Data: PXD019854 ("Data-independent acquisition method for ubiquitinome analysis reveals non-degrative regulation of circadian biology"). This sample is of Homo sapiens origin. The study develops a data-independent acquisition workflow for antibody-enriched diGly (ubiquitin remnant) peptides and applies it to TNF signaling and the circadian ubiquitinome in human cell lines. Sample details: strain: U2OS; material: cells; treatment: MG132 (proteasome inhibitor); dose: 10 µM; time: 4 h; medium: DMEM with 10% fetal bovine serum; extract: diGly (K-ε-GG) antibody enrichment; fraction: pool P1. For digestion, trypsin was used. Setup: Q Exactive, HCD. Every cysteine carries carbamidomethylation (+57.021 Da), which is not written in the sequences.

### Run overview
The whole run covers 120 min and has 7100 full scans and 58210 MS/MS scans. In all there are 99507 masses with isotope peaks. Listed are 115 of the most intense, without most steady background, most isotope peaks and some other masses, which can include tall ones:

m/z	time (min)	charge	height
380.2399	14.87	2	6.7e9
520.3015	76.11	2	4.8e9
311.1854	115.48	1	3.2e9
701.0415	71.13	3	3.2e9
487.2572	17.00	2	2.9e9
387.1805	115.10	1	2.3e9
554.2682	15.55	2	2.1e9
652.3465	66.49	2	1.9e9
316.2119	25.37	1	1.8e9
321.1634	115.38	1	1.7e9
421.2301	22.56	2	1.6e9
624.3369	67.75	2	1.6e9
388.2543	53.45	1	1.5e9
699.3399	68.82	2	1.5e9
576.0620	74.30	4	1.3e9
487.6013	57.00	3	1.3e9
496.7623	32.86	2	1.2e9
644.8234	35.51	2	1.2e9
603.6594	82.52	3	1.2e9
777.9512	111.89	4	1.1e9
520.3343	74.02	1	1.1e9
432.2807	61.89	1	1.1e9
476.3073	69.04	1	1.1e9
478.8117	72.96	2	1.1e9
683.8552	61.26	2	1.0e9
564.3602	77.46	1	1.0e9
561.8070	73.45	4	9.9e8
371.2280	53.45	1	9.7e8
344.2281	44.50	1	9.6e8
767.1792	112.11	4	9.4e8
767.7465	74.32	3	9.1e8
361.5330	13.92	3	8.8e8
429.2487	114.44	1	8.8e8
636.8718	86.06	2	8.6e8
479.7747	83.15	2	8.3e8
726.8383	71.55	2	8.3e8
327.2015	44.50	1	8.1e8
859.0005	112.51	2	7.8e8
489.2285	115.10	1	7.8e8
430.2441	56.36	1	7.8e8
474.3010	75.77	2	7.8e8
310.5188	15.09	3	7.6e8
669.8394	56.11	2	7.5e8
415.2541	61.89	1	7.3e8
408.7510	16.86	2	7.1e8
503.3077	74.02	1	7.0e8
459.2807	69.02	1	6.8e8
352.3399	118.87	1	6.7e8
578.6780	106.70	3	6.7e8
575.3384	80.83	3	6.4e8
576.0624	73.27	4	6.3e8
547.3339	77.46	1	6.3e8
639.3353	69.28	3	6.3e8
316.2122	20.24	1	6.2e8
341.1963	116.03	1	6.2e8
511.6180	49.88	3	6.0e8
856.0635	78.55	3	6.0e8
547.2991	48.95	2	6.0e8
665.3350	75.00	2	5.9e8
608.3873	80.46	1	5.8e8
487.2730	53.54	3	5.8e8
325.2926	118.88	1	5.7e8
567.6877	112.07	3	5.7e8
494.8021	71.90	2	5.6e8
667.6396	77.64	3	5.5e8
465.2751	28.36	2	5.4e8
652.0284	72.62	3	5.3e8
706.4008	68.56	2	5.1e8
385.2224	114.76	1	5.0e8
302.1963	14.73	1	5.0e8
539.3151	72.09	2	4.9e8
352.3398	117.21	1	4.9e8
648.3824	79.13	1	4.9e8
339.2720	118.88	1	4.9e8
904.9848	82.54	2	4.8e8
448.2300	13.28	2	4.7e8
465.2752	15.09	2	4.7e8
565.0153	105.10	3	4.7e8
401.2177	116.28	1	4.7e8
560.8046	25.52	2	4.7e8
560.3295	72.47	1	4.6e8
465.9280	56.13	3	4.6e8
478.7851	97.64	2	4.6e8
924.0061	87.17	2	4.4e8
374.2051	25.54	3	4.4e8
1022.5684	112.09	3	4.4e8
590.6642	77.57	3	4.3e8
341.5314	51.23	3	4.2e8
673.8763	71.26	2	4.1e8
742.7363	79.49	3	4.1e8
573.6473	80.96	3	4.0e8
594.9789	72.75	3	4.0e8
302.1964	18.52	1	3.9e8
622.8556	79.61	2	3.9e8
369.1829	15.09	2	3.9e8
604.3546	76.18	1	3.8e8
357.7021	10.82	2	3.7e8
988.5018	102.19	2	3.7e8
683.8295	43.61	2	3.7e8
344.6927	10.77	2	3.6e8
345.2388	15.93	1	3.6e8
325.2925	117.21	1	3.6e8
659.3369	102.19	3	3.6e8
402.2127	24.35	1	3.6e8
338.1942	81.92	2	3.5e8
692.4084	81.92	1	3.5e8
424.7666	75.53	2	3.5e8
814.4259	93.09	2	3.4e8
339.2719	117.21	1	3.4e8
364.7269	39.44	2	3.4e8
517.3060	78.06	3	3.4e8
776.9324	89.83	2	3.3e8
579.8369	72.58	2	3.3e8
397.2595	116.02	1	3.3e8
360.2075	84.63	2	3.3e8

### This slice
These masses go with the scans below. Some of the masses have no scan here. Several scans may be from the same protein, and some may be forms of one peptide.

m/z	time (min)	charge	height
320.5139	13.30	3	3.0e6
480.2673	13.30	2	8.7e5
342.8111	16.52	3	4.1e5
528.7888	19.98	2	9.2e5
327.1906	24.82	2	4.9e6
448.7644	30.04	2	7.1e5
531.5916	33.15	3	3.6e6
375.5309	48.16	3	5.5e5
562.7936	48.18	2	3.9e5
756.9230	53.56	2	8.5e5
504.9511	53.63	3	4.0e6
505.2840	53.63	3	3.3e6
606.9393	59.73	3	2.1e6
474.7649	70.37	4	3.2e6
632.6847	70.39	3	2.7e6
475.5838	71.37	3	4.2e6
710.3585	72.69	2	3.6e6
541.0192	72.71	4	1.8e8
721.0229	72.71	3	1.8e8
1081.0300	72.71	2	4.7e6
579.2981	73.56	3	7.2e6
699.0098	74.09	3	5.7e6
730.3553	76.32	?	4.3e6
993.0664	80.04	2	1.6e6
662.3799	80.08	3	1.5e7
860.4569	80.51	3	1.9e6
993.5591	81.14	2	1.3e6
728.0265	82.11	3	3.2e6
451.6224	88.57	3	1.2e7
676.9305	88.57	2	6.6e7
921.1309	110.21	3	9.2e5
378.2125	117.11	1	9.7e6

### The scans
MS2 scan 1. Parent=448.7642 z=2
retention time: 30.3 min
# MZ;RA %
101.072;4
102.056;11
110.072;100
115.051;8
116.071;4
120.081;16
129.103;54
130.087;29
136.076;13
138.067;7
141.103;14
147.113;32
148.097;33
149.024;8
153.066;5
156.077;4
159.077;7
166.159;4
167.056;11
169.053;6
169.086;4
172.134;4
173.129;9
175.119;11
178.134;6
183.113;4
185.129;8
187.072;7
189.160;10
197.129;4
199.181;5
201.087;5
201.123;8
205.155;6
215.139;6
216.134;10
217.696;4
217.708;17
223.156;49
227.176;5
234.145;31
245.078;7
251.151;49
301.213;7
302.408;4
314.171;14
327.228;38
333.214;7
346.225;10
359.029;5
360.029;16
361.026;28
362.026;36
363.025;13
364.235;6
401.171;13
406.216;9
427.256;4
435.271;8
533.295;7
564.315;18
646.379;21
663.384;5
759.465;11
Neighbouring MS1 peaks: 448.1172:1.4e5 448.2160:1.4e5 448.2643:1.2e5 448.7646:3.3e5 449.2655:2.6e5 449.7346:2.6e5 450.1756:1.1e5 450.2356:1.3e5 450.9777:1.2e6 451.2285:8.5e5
Likeliest peptide: HLLAEVSK (0.99)
Protein: Activity-regulated cytoskeleton-associated protein (ARC, Q7LC44)
Fragment matches:
147.113 y1
234.145 y2
333.214 y3
533.295 y5
646.379 y6
759.465 y7
251.151 b2
364.235 b3
435.271 b4
564.315 b5
663.384 b6
129.103 y1-H2O
130.087 y1-NH3
216.134 y2-H2O
346.225 b3-H2O
223.156 a2
185.129 int LA
199.181 int LL-CO
201.087 int AE
227.176 int LL
314.171 int LAE
427.256 int LLAE
102.056 imm E
110.072 imm H

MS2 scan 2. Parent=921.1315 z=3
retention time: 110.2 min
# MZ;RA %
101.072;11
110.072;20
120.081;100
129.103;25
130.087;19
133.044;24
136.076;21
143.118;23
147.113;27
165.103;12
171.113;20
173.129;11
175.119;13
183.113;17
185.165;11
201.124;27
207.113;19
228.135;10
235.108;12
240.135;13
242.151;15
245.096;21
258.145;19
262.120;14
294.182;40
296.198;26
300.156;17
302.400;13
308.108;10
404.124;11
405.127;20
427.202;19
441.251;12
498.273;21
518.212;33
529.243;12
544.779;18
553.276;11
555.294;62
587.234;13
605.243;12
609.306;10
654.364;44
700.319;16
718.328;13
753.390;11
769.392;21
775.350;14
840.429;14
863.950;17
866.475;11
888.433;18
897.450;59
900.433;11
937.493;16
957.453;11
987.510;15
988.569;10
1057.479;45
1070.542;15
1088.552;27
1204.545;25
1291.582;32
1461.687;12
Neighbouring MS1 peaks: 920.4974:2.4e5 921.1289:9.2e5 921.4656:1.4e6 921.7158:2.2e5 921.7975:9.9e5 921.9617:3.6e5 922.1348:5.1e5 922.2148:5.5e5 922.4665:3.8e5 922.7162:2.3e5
Likeliest peptide: ISIPM[Oxidation]CLSLGLVGLSFCGADVGGFFK (0.98)
Protein: Neutral alpha-glucosidase AB (GANAB, Q14697)
Fragment matches:
147.113 y1
294.182 y2
441.251 y3
498.273 y4
555.294 y5
654.364 y6
769.392 y7
840.429 y8
897.450 y9
1057.479 y10
529.243 y10 2+
1204.545 y11
1291.582 y12
1461.687 y14
201.124 b2
718.328 b6
1088.552 b10
129.103 y1-H2O
130.087 y1-NH3
183.113 b2-H2O
296.198 b3-H2O
700.319 b6-H2O
900.433 b8-H2O
1070.542 b10-H2O
173.129 a2
143.118 int LG-CO
171.113 int LG
207.113 int SF-CO
235.108 int SF
240.135 int SLG-H2O
245.096 int PM[Oxidation]
258.145 int SLG
262.120 int GGF
308.108 int FC
404.124 int CGAD
405.127 int PM[Oxidation]C
518.212 int IPM[Oxidation]C
605.243 int PM[Oxidation]CLS
120.081 imm F
133.044 imm C(cam)

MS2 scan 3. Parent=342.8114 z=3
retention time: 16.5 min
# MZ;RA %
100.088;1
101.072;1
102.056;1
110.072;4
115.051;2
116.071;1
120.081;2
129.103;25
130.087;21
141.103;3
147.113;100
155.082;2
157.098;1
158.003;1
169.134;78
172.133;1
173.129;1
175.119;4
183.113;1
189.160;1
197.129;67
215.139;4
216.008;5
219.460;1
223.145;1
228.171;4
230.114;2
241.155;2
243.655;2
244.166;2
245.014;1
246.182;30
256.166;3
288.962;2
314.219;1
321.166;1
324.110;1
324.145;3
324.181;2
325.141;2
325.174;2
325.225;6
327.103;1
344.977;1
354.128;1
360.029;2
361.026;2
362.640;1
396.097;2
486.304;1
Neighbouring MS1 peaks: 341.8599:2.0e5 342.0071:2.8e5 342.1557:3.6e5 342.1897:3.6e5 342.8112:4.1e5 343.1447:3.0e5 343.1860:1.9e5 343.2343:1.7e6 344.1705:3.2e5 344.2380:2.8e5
Likeliest peptide: not identified

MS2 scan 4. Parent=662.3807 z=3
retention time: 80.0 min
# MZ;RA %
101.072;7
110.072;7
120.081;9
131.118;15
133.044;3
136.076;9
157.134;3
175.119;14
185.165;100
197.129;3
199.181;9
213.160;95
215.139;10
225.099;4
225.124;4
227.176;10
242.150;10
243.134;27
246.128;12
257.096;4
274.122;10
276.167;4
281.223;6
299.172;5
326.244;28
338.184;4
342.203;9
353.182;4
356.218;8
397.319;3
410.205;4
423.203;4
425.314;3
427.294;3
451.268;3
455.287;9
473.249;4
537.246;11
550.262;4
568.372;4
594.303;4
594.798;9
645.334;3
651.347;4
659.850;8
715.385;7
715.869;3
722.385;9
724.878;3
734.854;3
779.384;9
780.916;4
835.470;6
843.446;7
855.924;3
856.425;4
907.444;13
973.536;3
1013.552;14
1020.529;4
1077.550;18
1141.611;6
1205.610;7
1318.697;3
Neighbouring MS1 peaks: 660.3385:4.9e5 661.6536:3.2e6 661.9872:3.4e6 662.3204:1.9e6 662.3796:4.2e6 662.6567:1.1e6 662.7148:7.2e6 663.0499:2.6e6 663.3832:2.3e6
Likeliest peptide: VLLVLELQGLQK[GG]NM[Oxidation]TR (0.99)
Protein: Neutral alpha-glucosidase AB (GANAB, Q14697)
Fragment matches:
175.119 y1
276.167 y2
423.203 y3
537.246 y4
779.384 y5
907.444 y6
1020.529 y7
1077.550 y8
1205.610 y9
1318.697 y10
659.850 y10 2+
780.916 y12 2+
213.160 b2
326.244 b3
425.314 b4
473.249 y4-CH4SO
715.385 y5-CH4SO
843.446 y6-CH4SO
1013.552 y8-CH4SO
1141.611 y9-CH4SO
594.303 y9-H2O 2+
594.798 y9-NH3 2+
185.165 a2
397.319 a4
199.181 int LL-CO
215.139 int LE-CO
225.124 int LE-H2O
227.176 int LL
242.150 int LQ
243.134 int LE
299.172 int LQG
342.203 int VLE
356.218 int LEL
455.287 int LVLE
101.072 imm Q

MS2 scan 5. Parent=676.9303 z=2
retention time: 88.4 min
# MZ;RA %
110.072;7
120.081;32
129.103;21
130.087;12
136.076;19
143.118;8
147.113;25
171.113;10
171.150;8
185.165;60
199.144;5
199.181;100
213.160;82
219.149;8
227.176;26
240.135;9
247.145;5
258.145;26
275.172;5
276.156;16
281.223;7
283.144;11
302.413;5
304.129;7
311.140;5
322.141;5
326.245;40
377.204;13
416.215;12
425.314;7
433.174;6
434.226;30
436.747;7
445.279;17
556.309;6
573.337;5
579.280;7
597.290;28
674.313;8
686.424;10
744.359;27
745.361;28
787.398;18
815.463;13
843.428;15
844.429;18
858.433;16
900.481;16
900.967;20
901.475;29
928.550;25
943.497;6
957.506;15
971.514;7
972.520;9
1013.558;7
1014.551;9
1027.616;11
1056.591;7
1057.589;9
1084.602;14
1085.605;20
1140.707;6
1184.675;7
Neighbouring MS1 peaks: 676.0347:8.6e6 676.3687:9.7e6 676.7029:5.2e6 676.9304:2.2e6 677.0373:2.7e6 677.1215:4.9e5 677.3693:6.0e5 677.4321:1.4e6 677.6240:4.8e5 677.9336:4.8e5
Against scan 4, this peptide measures about 632.27 Da lighter. The peaks in common include that scan's b2, b3 and b4. Shifted by that mass: that scan's y5 to 147.113 (y1 here), y6 to 275.172 (y2 here), y8 to 445.279 (y4 here), y9 to 573.337 (y5 here), y10 to 686.424 (y6 here).
Likeliest peptide: VLLVLELQGLQK (0.99)
Protein: Neutral alpha-glucosidase AB (GANAB, Q14697)
Fragment matches:
147.113 y1
275.172 y2
445.279 y4
573.337 y5
686.424 y6
815.463 y7
928.550 y8
1027.616 y9
1140.707 y10
213.160 b2
326.245 b3
425.314 b4
129.103 y1-H2O
130.087 y1-NH3
258.145 y2-NH3
556.309 y5-NH3
185.165 a2
Looks chimeric with: IISSDRDLLAVVFYGTEK/3 at m/z 676.03, with b2 227.176, y2 276.156, y3 377.204, y4 434.226, y5 597.290, y6 744.359, b7 787.398, y7 843.428, b8 900.481, b9 1013.558, b10 1084.602

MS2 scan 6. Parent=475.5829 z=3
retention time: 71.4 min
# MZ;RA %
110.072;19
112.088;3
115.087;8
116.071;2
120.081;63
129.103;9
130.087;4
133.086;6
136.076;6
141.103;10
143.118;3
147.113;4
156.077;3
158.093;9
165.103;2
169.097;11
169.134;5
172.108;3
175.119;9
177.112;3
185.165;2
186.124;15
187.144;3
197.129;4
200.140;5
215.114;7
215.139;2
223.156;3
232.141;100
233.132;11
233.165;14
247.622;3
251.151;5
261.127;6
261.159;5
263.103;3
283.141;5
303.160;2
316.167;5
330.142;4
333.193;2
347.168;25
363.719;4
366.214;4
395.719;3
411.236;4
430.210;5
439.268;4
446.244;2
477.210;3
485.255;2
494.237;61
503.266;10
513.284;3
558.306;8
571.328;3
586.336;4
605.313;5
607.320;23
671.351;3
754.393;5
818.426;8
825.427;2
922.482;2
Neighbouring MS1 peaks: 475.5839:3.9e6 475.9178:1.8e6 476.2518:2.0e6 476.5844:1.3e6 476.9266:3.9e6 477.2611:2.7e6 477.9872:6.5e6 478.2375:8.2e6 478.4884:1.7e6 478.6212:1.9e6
Likeliest peptide: M[Oxidation]LK[GG]PAFIFDGR (0.99)
Protein: UDP-glucose 6-dehydrogenase (UGDH, O60701)
Fragment matches:
175.119 y1
232.141 y2
347.168 y3
494.237 y4
247.622 y4 2+
607.320 y5
754.393 y6
825.427 y7
922.482 y8
261.127 b2
503.266 b3
671.351 b5
818.426 b6
158.093 y1-NH3
215.114 y2-NH3
330.142 y3-NH3
477.210 y4-NH3
197.129 b2-CH4SO
439.268 b3-CH4SO
485.255 b3-H2O
233.132 a2
141.103 int PA-CO
169.097 int PA
233.165 int FI-CO
261.159 int FI
263.103 int FD
316.167 int PAF
411.236 int K[GG]PA
558.306 int K[GG]PAF
112.088 imm R-NH3
120.081 imm F

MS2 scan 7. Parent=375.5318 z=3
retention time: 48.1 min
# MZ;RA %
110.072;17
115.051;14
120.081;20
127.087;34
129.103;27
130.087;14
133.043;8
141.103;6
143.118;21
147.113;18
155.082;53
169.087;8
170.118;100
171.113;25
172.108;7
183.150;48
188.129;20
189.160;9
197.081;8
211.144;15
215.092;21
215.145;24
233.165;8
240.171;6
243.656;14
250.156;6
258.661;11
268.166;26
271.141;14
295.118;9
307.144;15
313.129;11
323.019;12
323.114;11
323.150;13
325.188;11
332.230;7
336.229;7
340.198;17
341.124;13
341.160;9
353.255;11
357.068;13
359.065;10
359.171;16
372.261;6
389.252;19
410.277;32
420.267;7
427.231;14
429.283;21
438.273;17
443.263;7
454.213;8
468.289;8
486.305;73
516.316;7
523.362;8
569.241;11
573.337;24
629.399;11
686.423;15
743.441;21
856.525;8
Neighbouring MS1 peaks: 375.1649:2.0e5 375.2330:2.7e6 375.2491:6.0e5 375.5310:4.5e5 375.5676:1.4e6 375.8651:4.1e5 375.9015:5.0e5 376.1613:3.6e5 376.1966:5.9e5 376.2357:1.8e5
Likeliest peptide: SK[GG]LLDFCK (0.90)
Protein: Aldo-keto reductase family 1 member C3 (AKR1C3, P42330) (or a close relative)
Fragment matches:
147.113 y1
307.144 y2
454.213 y3
569.241 y4
443.263 b3
129.103 y1-H2O
130.087 y1-NH3
120.081 imm F
133.043 imm C(cam)

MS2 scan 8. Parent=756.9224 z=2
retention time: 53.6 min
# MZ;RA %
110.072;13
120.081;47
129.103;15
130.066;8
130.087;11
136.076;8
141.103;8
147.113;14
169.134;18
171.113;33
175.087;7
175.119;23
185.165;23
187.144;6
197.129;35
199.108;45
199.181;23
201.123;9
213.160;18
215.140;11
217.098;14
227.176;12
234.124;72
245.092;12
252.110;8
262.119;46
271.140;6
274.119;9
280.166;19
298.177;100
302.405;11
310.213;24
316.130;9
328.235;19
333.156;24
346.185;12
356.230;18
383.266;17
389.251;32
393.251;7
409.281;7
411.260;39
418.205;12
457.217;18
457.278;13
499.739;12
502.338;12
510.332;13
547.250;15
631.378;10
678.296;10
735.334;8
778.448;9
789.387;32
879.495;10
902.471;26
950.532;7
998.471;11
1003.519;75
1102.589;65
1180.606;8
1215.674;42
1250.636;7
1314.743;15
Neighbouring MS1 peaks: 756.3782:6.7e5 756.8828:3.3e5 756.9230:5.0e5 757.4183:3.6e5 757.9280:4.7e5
Likeliest peptide: TPVIVTLK[GG]ENER (0.99)
Protein: Hypoxia up-regulated protein 1 (HYOU1, Q9Y4L1)
Fragment matches:
175.119 y1
418.205 y3
547.250 y4
789.387 y5
902.471 y6
1003.519 y7
1102.589 y8
1215.674 y9
1314.743 y10
199.108 b2
298.177 b3
411.260 b4
510.332 b5
280.166 b3-H2O
393.251 b4-H2O
171.113 a2
383.266 a4
169.134 int PV-CO
185.165 int VI-CO
187.144 int TL-CO
197.129 int PV
201.123 int VT
213.160 int VI
215.140 int TL
310.213 int PVI
328.235 int LK[GG]-CO
356.230 int LK[GG]
409.281 int PVIV
457.278 int TLK[GG]

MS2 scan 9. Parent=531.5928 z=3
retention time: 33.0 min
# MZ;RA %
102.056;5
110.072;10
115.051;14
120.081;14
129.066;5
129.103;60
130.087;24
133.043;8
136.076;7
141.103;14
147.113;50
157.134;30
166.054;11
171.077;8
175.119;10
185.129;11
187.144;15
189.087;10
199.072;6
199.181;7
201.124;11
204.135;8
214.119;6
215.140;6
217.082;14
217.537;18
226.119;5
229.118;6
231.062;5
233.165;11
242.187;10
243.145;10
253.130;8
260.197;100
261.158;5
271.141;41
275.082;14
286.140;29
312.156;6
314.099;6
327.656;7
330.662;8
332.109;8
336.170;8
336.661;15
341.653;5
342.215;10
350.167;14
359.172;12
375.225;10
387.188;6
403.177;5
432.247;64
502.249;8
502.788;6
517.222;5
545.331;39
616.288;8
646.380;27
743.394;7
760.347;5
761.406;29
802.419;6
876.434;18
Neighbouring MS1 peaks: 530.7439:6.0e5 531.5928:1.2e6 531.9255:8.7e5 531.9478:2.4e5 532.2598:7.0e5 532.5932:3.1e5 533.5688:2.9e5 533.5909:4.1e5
Likeliest peptide: VK[GG]CNTDDTIGDLK (0.99)
Protein: Ubiquitin-like protein 5 (UBL5, Q9BZL1)
Fragment matches:
147.113 y1
260.197 y2
375.225 y3
432.247 y4
545.331 y5
646.380 y6
761.406 y7
876.434 y8
342.215 b2
502.249 b3
616.288 b4
359.172 b5 2+
129.103 y1-H2O
130.087 y1-NH3
242.187 y2-H2O
743.394 y7-H2O
350.167 b5-H2O 2+
187.144 int TI-CO
189.087 int TD-CO
199.072 int TD-H2O
201.124 int DL-CO
215.140 int TI
217.082 int TD
229.118 int DL
231.062 int DD
275.082 int CN
286.140 int IGD
314.099 int TDD-H2O
332.109 int TDD
387.188 int DTIG
403.177 int K[GG]C
517.222 int K[GG]CN
133.043 imm C(cam)

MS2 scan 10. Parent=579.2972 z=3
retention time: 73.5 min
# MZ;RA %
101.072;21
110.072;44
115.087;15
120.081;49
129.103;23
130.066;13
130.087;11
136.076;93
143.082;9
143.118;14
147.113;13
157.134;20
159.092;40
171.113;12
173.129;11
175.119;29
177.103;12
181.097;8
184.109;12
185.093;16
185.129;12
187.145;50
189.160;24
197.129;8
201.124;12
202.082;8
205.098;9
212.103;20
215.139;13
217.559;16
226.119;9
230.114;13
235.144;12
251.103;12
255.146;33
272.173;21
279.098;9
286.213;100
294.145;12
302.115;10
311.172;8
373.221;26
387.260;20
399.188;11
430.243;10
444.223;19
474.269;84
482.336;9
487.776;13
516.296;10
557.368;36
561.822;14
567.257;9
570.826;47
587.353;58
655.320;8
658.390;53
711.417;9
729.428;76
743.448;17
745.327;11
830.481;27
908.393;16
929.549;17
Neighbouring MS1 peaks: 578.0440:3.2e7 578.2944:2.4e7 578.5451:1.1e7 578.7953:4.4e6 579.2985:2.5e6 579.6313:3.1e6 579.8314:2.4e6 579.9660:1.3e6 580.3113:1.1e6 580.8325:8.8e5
Likeliest peptide: SNK[GG]WDYVAALTTPR (0.99)
Protein: Kelch-like protein 8 (KLHL8, Q9P2G9)
Fragment matches:
175.119 y1
272.173 y2
373.221 y3
474.269 y4
587.353 y5
658.390 y6
729.428 y7
202.082 b2
444.223 b3
745.327 b5
908.393 b6
255.146 y2-NH3
711.417 y7-H2O
136.076 imm Y
159.092 imm W

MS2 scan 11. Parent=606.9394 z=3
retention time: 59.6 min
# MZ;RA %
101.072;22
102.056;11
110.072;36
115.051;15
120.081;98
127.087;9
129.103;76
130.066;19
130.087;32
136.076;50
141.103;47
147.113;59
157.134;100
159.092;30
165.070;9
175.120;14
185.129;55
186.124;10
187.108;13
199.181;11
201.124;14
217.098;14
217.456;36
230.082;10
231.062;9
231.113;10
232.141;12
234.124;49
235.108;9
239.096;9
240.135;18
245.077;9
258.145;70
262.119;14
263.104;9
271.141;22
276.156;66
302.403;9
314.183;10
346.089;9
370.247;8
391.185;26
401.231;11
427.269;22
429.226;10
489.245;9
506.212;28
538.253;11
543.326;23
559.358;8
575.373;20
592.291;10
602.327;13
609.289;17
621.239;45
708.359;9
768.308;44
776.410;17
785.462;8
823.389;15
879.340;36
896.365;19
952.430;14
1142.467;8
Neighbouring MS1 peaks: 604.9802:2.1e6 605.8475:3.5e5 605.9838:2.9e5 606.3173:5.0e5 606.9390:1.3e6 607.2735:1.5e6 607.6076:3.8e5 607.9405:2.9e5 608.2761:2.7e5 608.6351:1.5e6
Likeliest peptide: LAK[GG]WYM[Oxidation]QFDDDEK (0.99)
Protein: AP-2 complex subunit sigma (AP2S1, P53680)
Fragment matches:
147.113 y1
276.156 y2
391.185 y3
506.212 y4
621.239 y5
768.308 y6
896.365 y7
185.129 b2
427.269 b3
776.410 b5
129.103 y1-H2O
130.087 y1-NH3
258.145 y2-H2O
879.340 y7-NH3
1142.467 y9-CH4SO
157.134 a2
231.062 int DD
235.108 int FD-CO
245.077 int DE
263.104 int FD
314.183 int AK[GG]
346.089 int DDD
401.231 int K[GG]W-CO
429.226 int K[GG]W
592.291 int K[GG]WY
101.072 imm Q
102.056 imm E
120.081 imm F
136.076 imm Y
159.092 imm W

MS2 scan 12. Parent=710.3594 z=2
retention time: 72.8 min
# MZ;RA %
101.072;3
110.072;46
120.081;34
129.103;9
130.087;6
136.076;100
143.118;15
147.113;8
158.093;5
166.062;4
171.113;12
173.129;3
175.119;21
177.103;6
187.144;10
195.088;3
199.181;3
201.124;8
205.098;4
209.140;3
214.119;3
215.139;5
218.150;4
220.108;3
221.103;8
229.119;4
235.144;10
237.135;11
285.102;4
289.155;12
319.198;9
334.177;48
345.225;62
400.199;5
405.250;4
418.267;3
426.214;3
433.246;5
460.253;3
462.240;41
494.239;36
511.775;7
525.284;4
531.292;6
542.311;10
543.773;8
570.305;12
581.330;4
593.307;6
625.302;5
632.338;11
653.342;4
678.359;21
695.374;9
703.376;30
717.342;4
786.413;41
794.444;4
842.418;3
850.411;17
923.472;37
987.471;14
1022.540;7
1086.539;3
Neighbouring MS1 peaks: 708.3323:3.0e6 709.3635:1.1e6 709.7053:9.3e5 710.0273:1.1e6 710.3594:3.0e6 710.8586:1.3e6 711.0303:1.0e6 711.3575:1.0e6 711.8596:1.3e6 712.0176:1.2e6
Likeliest peptide: GLYVHM[Oxidation]ATADGLR (0.99)
Protein: Neutral alpha-glucosidase AB (GANAB, Q14697)
Fragment matches:
175.119 y1
345.225 y3
460.253 y4
531.292 y5
632.338 y6
703.376 y7
850.411 y8
987.471 y9
494.239 y9 2+
1086.539 y10
543.773 y10 2+
625.302 y11 2+
171.113 b2
334.177 b3
433.246 b4
570.305 b5
717.342 b6
158.093 y1-NH3
786.413 y8-CH4SO
923.472 y9-CH4SO
462.240 y9-CH4SO 2+
1022.540 y10-CH4SO
511.775 y10-CH4SO 2+
593.307 y11-CH4SO 2+
653.342 b6-CH4SO
143.118 a2
405.250 a4
542.311 a5
678.359 precursor-CH4SO 2+
209.140 int VH-CO
237.135 int VH
285.102 int HM[Oxidation]
400.199 int YVH
110.072 imm H
136.076 imm Y

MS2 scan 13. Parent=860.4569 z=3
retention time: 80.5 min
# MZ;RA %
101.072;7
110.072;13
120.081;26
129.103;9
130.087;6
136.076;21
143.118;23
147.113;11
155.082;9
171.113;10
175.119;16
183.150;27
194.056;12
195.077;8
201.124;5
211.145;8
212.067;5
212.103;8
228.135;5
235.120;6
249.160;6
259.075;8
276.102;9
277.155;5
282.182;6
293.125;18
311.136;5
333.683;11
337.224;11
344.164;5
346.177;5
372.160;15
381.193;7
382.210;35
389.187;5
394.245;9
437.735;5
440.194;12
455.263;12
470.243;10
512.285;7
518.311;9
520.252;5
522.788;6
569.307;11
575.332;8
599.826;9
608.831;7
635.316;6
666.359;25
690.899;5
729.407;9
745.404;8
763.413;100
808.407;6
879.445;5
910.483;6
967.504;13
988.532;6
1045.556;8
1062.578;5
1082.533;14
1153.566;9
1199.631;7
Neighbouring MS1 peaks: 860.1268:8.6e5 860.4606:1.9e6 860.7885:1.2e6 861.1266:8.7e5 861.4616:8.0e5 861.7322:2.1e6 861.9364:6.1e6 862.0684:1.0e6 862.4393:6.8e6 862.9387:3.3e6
Likeliest peptide: QM[Oxidation]LVPHGLLGPGPIAN[Deamidated]GFPPGGPGGPK (0.99)
Protein: Serine/threonine-protein phosphatase 1 regulatory subunit 10 (PPP1R10, Q96QC0)
Fragment matches:
147.113 y1
455.263 y5
228.135 y5 2+
512.285 y6
569.307 y7
666.359 y8
333.683 y8 2+
763.413 y9
382.210 y9 2+
910.483 y10
967.504 y11
1082.533 y12
1153.566 y13
276.102 b2
389.187 b3
1062.578 b10
608.831 b12 2+
129.103 y1-H2O
130.087 y1-NH3
212.103 b2-CH4SO
259.075 b2-NH3
372.160 b3-NH3
470.243 b4-H2O
381.193 b7-H2O 2+
437.735 b8-H2O 2+
988.532 b9-NH3
1045.556 b10-NH3
522.788 b10-H2O 2+
1199.631 b12-NH3
599.826 b12-H2O 2+
101.072 a1
143.118 int GL-CO
155.082 int GP
171.113 int GL
183.150 int PI-CO
211.145 int PI
235.120 int PH
282.182 int PIA
518.311 int PHGLL
575.332 int PHGLLG
110.072 imm H
120.081 imm F

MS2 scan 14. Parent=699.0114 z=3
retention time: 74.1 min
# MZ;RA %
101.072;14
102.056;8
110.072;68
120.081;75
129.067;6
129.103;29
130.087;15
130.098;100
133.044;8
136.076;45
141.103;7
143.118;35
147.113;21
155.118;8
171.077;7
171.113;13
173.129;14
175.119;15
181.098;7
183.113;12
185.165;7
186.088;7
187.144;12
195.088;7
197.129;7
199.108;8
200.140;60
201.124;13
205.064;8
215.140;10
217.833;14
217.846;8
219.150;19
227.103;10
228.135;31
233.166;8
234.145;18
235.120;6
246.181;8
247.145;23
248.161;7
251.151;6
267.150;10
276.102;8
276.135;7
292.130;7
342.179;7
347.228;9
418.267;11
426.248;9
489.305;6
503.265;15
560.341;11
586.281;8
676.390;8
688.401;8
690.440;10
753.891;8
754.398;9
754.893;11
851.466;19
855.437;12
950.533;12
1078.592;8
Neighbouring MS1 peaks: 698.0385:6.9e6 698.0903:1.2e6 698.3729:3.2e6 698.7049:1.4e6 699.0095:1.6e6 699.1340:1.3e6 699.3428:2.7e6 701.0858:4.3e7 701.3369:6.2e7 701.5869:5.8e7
Likeliest peptide: NINADEAAAM[Oxidation]GAVYQAAALSK (0.99)
Protein: Hypoxia up-regulated protein 1 (HYOU1, Q9Y4L1)
Fragment matches:
147.113 y1
234.145 y2
347.228 y3
418.267 y4
489.305 y5
560.341 y6
688.401 y7
851.466 y8
950.533 y9
1078.592 y11
228.135 b2
342.179 b3
129.103 y1-H2O
130.087 y1-NH3
201.124 y4-NH3 2+
200.140 a2
276.102 int AM[Oxidation]G
101.072 imm Q
102.056 imm E
136.076 imm Y

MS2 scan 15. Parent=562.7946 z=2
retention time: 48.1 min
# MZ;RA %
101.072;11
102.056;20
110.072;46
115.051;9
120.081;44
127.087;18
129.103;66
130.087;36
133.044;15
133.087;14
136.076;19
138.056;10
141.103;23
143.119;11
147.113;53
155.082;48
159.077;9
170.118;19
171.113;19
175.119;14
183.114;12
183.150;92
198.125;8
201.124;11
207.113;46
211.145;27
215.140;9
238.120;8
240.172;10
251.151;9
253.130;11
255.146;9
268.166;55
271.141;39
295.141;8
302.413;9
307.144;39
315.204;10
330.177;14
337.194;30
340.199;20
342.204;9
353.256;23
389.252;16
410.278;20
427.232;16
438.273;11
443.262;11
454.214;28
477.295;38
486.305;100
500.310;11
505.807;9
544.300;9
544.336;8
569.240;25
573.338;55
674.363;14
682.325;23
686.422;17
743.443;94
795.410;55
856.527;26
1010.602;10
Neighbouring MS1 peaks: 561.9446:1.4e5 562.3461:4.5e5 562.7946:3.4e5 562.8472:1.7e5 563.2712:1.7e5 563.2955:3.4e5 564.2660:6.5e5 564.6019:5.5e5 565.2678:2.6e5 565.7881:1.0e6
The same neutral mass as scan 7, at another charge and at about the same time. The peaks in common include that scan's b3, y1, y2, y3 and y4.
Likeliest peptide: SK[GG]LLDFCK (0.99)
Protein: Aldo-keto reductase family 1 member C3 (AKR1C3, P42330) (or a close relative)
Fragment matches:
147.113 y1
307.144 y2
454.214 y3
569.240 y4
682.325 y5
795.410 y6
330.177 b2
443.262 b3
129.103 y1-H2O
130.087 y1-NH3
342.204 int LLD
120.081 imm F
133.044 imm C(cam)

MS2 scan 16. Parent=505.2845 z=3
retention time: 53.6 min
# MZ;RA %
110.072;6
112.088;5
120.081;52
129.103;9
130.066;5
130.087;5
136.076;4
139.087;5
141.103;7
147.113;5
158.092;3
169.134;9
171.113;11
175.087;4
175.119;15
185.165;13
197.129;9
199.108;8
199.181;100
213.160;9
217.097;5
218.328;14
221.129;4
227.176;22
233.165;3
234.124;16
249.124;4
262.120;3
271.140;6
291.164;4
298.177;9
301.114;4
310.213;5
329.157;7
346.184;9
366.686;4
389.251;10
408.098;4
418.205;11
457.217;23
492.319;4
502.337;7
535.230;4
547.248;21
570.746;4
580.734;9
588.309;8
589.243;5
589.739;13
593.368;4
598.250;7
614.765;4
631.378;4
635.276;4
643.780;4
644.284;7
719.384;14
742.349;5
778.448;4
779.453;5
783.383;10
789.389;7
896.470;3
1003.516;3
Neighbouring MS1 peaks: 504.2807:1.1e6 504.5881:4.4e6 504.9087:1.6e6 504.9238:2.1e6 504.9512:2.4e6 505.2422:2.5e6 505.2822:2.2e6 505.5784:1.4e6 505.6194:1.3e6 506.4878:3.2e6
Likeliest peptide: TPVIVTLK[GG]ENER selected as M+1 (0.99)
Protein: Hypoxia up-regulated protein 1 (HYOU1, Q9Y4L1)
Fragment matches:
175.119 y1
418.205 y3
547.248 y4
789.389 y5
1003.516 y7
199.108 b2
298.177 b3
158.092 y1-NH3
492.319 b5-H2O
593.368 b6-H2O
171.113 a2
112.088 imm R-NH3

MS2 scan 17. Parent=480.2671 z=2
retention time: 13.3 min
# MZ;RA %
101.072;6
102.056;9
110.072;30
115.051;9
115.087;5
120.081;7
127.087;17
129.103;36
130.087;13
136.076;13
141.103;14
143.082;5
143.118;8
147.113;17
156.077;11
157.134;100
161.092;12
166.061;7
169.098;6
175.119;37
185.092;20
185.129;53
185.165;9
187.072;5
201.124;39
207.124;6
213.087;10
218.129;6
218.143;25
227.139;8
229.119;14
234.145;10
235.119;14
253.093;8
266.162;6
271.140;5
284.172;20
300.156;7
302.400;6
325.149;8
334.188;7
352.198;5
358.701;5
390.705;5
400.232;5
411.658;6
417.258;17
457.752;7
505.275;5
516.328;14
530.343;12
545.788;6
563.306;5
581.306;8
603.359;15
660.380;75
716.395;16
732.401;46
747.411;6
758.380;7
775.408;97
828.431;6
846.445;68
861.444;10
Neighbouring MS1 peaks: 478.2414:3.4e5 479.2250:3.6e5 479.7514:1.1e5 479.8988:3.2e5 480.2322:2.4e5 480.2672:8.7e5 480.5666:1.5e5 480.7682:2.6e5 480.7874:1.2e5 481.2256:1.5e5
Likeliest peptide: IADGSVK[GG]R (0.99)
Protein: Aldo-keto reductase family 1 member C3 (AKR1C3, P42330) (or a close relative)
Fragment matches:
175.119 y1
417.258 y2
516.328 y3
603.359 y4
660.380 y5
775.408 y6
846.445 y7
185.129 b2
300.156 b3
400.232 y2-NH3
758.380 y6-NH3
828.431 y7-H2O
157.134 a2
187.072 int AD

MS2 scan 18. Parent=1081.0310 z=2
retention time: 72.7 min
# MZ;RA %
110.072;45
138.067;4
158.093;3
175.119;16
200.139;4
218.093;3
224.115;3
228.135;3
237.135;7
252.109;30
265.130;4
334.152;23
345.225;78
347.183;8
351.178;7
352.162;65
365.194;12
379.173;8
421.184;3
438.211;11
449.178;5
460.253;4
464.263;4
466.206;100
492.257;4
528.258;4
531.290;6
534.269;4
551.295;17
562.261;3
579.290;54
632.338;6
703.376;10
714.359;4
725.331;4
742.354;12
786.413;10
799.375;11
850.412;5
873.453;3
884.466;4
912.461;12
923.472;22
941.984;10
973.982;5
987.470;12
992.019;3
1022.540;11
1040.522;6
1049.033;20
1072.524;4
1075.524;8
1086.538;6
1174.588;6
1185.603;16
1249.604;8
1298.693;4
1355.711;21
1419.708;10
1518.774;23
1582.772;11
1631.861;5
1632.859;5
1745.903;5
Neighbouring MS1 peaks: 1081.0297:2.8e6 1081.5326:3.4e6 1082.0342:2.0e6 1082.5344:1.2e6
Against scan 12, this peptide measures about 741.34 Da heavier. The two peak together, so the shorter may have broken off the longer in the ion source. Shared peaks include scan 12's y3, y4, y5, y6, y7, y8, y9 and y10. Shifted by that mass: that scan's b2 to 912.461 (b8 here), b3 to 1075.524 (b9 here), b4 to 1174.588 (b10 here).
Likeliest peptide: DVHNIYGLYVHM[Oxidation]ATADGLR (0.99)
Protein: Neutral alpha-glucosidase AB (GANAB, Q14697)
Fragment matches:
175.119 y1
345.225 y3
460.253 y4
531.290 y5
632.338 y6
703.376 y7
850.412 y8
987.470 y9
1086.538 y10
1249.604 y11
1419.708 y13
1582.772 y14
973.982 y17 2+
352.162 b3
466.206 b4
579.290 b5
742.354 b6
799.375 b7
912.461 b8
1075.524 b9
1174.588 b10
158.093 y1-NH3
786.413 y8-CH4SO
923.472 y9-CH4SO
1022.540 y10-CH4SO
1185.603 y11-CH4SO
1298.693 y12-CH4SO
1355.711 y13-CH4SO
1518.774 y14-CH4SO
1631.861 y15-CH4SO
1745.903 y16-CH4SO
941.984 y17-CH4SO 2+
334.152 b3-H2O
449.178 b4-NH3
562.261 b5-NH3
725.331 b6-NH3
438.211 a4
551.295 a5
714.359 a6
884.466 a8
1049.033 precursor-CH4SO 2+
1072.524 precursor-NH3 2+
200.139 int NI-CO
224.115 int HN-CO
228.135 int NI
237.135 int VH
252.109 int HN
351.178 int VHN
365.194 int HNI
464.263 int VHNI
528.258 int HNIY
110.072 imm H
1632.859 y15-CH4SO isotope

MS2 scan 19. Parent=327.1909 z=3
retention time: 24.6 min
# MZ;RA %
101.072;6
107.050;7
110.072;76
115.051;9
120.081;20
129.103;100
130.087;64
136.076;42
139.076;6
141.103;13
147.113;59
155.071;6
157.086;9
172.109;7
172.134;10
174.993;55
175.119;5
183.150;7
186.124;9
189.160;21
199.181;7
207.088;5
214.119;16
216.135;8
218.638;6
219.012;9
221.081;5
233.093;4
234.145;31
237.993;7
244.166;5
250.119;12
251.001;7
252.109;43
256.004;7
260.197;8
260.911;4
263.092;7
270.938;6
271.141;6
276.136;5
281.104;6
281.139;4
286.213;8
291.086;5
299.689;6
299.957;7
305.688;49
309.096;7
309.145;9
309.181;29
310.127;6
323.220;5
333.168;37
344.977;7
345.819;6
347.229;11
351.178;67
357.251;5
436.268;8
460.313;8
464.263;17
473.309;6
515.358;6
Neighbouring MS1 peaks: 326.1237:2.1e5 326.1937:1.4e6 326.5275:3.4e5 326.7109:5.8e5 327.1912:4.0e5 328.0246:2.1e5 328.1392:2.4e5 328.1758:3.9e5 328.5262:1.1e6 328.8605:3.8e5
Likeliest peptide: no confident match

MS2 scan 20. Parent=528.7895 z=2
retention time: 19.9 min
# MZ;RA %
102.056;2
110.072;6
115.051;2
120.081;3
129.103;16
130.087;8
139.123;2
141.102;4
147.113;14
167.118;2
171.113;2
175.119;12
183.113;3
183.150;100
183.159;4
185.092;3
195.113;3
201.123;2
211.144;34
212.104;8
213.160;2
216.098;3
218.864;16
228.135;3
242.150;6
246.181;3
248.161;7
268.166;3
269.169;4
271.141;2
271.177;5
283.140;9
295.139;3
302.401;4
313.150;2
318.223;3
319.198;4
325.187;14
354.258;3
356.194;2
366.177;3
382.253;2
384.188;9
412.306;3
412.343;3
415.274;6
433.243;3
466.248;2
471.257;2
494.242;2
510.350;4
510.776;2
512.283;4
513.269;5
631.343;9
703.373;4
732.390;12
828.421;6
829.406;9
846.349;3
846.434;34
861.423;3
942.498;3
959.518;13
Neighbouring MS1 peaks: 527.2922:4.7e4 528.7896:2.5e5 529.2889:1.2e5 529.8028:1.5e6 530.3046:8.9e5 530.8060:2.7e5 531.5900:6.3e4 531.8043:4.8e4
Likeliest peptide: PLNTTPNATK (0.99)
Protein: Serine/threonine-protein phosphatase 1 regulatory subunit 10 (PPP1R10, Q96QC0)
Fragment matches:
147.113 y1
248.161 y2
319.198 y3
433.243 y4
631.343 y6
732.390 y7
846.434 y8
959.518 y9
211.144 b2
325.187 b3
129.103 y1-H2O
130.087 y1-NH3
512.283 y5-H2O
513.269 y5-NH3
828.421 y8-H2O
829.406 y8-NH3
942.498 y9-NH3
471.257 y9-H2O 2+
183.150 a2
212.104 int PN
216.098 int NT
228.135 int LN
283.140 int PNA
295.139 int TPN-H2O
313.150 int TPN
384.188 int TPNA

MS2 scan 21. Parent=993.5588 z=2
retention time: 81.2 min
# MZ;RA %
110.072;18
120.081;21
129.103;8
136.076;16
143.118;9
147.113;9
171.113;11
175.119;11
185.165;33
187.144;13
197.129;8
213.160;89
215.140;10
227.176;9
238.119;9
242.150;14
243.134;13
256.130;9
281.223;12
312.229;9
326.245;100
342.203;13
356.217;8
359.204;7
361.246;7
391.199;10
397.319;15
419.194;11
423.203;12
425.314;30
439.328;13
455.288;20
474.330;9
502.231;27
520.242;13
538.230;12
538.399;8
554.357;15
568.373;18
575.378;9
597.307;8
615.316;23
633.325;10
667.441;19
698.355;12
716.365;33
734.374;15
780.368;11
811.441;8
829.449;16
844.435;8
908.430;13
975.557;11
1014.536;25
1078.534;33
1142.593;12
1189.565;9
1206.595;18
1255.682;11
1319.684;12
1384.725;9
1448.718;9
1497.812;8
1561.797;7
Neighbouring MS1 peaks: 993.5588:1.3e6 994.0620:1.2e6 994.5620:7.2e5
Likeliest peptide: VLLVLELQGLQK[GG]N[Deamidated]M[Oxidation]TR (0.35) or something unlisted (0.65)
Protein: Neutral alpha-glucosidase AB (GANAB, Q14697), if the peptide is right
Fragment matches:
175.119 y1
423.203 y3
538.230 y4
780.368 y5
908.430 y6
1078.534 y8
1206.595 y9
1319.684 y10
1448.718 y11
1561.797 y12
213.160 b2
326.245 b3
425.314 b4
538.399 b5
667.441 b6
359.204 y3-CH4SO
844.435 y6-CH4SO
1014.536 y8-CH4SO
1142.593 y9-CH4SO
1189.565 y9-NH3
1255.682 y10-CH4SO
1384.725 y11-CH4SO
1497.812 y12-CH4SO
185.165 a2
397.319 a4
143.118 int GL-CO
171.113 int GL
215.140 int LE-CO
227.176 int LL
242.150 int LQ
243.134 int LE
342.203 int VLE
356.217 int LEL
439.328 int LLVL
455.288 int LVLE

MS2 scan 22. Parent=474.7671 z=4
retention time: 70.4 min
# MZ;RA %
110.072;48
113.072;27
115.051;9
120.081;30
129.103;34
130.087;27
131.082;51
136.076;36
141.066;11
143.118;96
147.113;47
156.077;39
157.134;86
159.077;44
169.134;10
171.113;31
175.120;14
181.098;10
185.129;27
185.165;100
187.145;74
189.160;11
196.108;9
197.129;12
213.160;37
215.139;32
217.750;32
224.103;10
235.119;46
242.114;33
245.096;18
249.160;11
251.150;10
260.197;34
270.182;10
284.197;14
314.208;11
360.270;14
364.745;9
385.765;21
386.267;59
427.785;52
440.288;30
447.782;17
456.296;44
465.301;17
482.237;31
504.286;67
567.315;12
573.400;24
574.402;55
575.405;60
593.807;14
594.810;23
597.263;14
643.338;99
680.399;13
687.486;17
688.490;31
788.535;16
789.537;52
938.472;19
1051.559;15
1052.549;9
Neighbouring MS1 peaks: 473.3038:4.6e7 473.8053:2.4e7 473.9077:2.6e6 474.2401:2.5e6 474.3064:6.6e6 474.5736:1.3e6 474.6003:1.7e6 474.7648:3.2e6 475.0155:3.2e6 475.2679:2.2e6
Likeliest peptide: LVAIVDPHIK[GG]VDSGYR (0.90)
Protein: Neutral alpha-glucosidase AB (GANAB, Q14697)
Fragment matches:
175.120 y1
482.237 y4
597.263 y5
938.472 y7
1051.559 y8
594.810 y9 2+
643.338 y10 2+
213.160 b2
284.197 b3
185.165 a2
110.072 imm H
136.076 imm Y

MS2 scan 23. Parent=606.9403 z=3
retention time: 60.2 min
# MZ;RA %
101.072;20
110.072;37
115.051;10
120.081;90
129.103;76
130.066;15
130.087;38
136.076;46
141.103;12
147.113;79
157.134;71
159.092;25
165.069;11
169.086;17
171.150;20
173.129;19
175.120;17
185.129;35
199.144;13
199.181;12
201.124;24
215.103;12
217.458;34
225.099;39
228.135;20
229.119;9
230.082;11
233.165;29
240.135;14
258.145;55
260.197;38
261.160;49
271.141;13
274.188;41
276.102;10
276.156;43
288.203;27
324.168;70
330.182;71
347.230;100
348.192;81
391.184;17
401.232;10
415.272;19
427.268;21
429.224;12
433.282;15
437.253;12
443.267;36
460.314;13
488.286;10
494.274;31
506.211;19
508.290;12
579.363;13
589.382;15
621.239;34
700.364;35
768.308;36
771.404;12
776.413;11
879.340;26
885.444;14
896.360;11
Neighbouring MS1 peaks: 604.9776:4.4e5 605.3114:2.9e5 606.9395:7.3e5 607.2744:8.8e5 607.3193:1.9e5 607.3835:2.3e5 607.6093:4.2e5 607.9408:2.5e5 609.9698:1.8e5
The same precursor as scan 11. Shared peaks include scan 11's b5, y1, y2, y3, y4, y5, y6 and y7.
Likeliest peptide: LAK[GG]WYM[Oxidation]QFDDDEK (0.99)
Protein: AP-2 complex subunit sigma (AP2S1, P53680)
Fragment matches:
147.113 y1
276.156 y2
391.184 y3
506.211 y4
621.239 y5
768.308 y6
896.360 y7
185.129 b2
427.268 b3
776.413 b5
129.103 y1-H2O
130.087 y1-NH3
258.145 y2-H2O
879.340 y7-NH3
157.134 a2
101.072 imm Q
120.081 imm F
136.076 imm Y
159.092 imm W

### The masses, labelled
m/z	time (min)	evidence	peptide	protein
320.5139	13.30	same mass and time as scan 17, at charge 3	IADGSVK[GG]R	AKR1C3 (or a close relative)
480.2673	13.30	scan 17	IADGSVK[GG]R	AKR1C3 (or a close relative)
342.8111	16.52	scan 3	unassigned	-
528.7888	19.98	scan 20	PLNTTPNATK	PPP1R10
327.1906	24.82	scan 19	unassigned	-
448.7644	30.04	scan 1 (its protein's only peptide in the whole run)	HLLAEVSK	ARC (rests on one peptide)
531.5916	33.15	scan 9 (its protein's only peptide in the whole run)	VK[GG]CNTDDTIGDLK	UBL5 (rests on one peptide)
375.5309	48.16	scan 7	SK[GG]LLDFCK	AKR1C3 (or a close relative)
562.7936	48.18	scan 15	SK[GG]LLDFCK	AKR1C3 (or a close relative)
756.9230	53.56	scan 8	TPVIVTLK[GG]ENER	HYOU1
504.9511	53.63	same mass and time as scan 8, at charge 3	TPVIVTLK[GG]ENER	HYOU1
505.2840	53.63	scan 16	TPVIVTLK[GG]ENER selected as M+1	HYOU1
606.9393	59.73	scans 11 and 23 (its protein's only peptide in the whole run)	LAK[GG]WYM[Oxidation]QFDDDEK	AP2S1 (rests on one peptide)
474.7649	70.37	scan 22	LVAIVDPHIK[GG]VDSGYR	GANAB
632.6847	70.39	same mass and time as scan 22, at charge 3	LVAIVDPHIK[GG]VDSGYR	GANAB
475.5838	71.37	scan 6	M[Oxidation]LK[GG]PAFIFDGR	UGDH
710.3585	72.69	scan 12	GLYVHM[Oxidation]ATADGLR	GANAB
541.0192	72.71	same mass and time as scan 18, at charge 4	DVHNIYGLYVHM[Oxidation]ATADGLR	GANAB
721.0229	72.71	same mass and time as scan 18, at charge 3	DVHNIYGLYVHM[Oxidation]ATADGLR	GANAB
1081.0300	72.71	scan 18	DVHNIYGLYVHM[Oxidation]ATADGLR	GANAB
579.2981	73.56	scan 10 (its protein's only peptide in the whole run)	SNK[GG]WDYVAALTTPR	KLHL8 (rests on one peptide)
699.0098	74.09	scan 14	NINADEAAAM[Oxidation]GAVYQAAALSK	HYOU1
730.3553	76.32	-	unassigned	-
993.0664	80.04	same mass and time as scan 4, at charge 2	VLLVLELQGLQK[GG]NM[Oxidation]TR	GANAB
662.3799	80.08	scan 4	VLLVLELQGLQK[GG]NM[Oxidation]TR	GANAB
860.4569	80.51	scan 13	QM[Oxidation]LVPHGLLGPGPIAN[Deamidated]GFPPGGPGGPK	PPP1R10
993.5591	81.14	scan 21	VLLVLELQGLQK[GG]N[Deamidated]M[Oxidation]TR (only a guess)	GANAB, if the peptide is right
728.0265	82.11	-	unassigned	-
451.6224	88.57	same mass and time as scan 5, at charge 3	VLLVLELQGLQK	GANAB
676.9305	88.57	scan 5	VLLVLELQGLQK	GANAB
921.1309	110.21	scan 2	ISIPM[Oxidation]CLSLGLVGLSFCGADVGGFFK	GANAB
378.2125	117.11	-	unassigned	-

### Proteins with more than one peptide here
- Scans 2, 4, 5, 12, 18 and 22: 6 peptides of Neutral alpha-glucosidase AB (GANAB, Q14697). These scans cover residues 85-100, 463-478, 570-588 and 628-653 of its 944 residues. Scan 21 may belong here too.
- Scans 7, 15 and 17: 2 peptides of Aldo-keto reductase family 1 member C3 (AKR1C3, P42330). These scans cover residues 69-76 and 200-207 of its 323 residues. Each could also come from a close relative.
- Scans 8, 14 and 16: 2 peptides of Hypoxia up-regulated protein 1 (HYOU1, Q9Y4L1). These scans cover residues 68-79 and 408-428 of its 999 residues.
- Scans 13 and 20: 2 peptides of Serine/threonine-protein phosphatase 1 regulatory subunit 10 (PPP1R10, Q96QC0). These scans cover residues 265-274 and 612-638 of its 940 residues.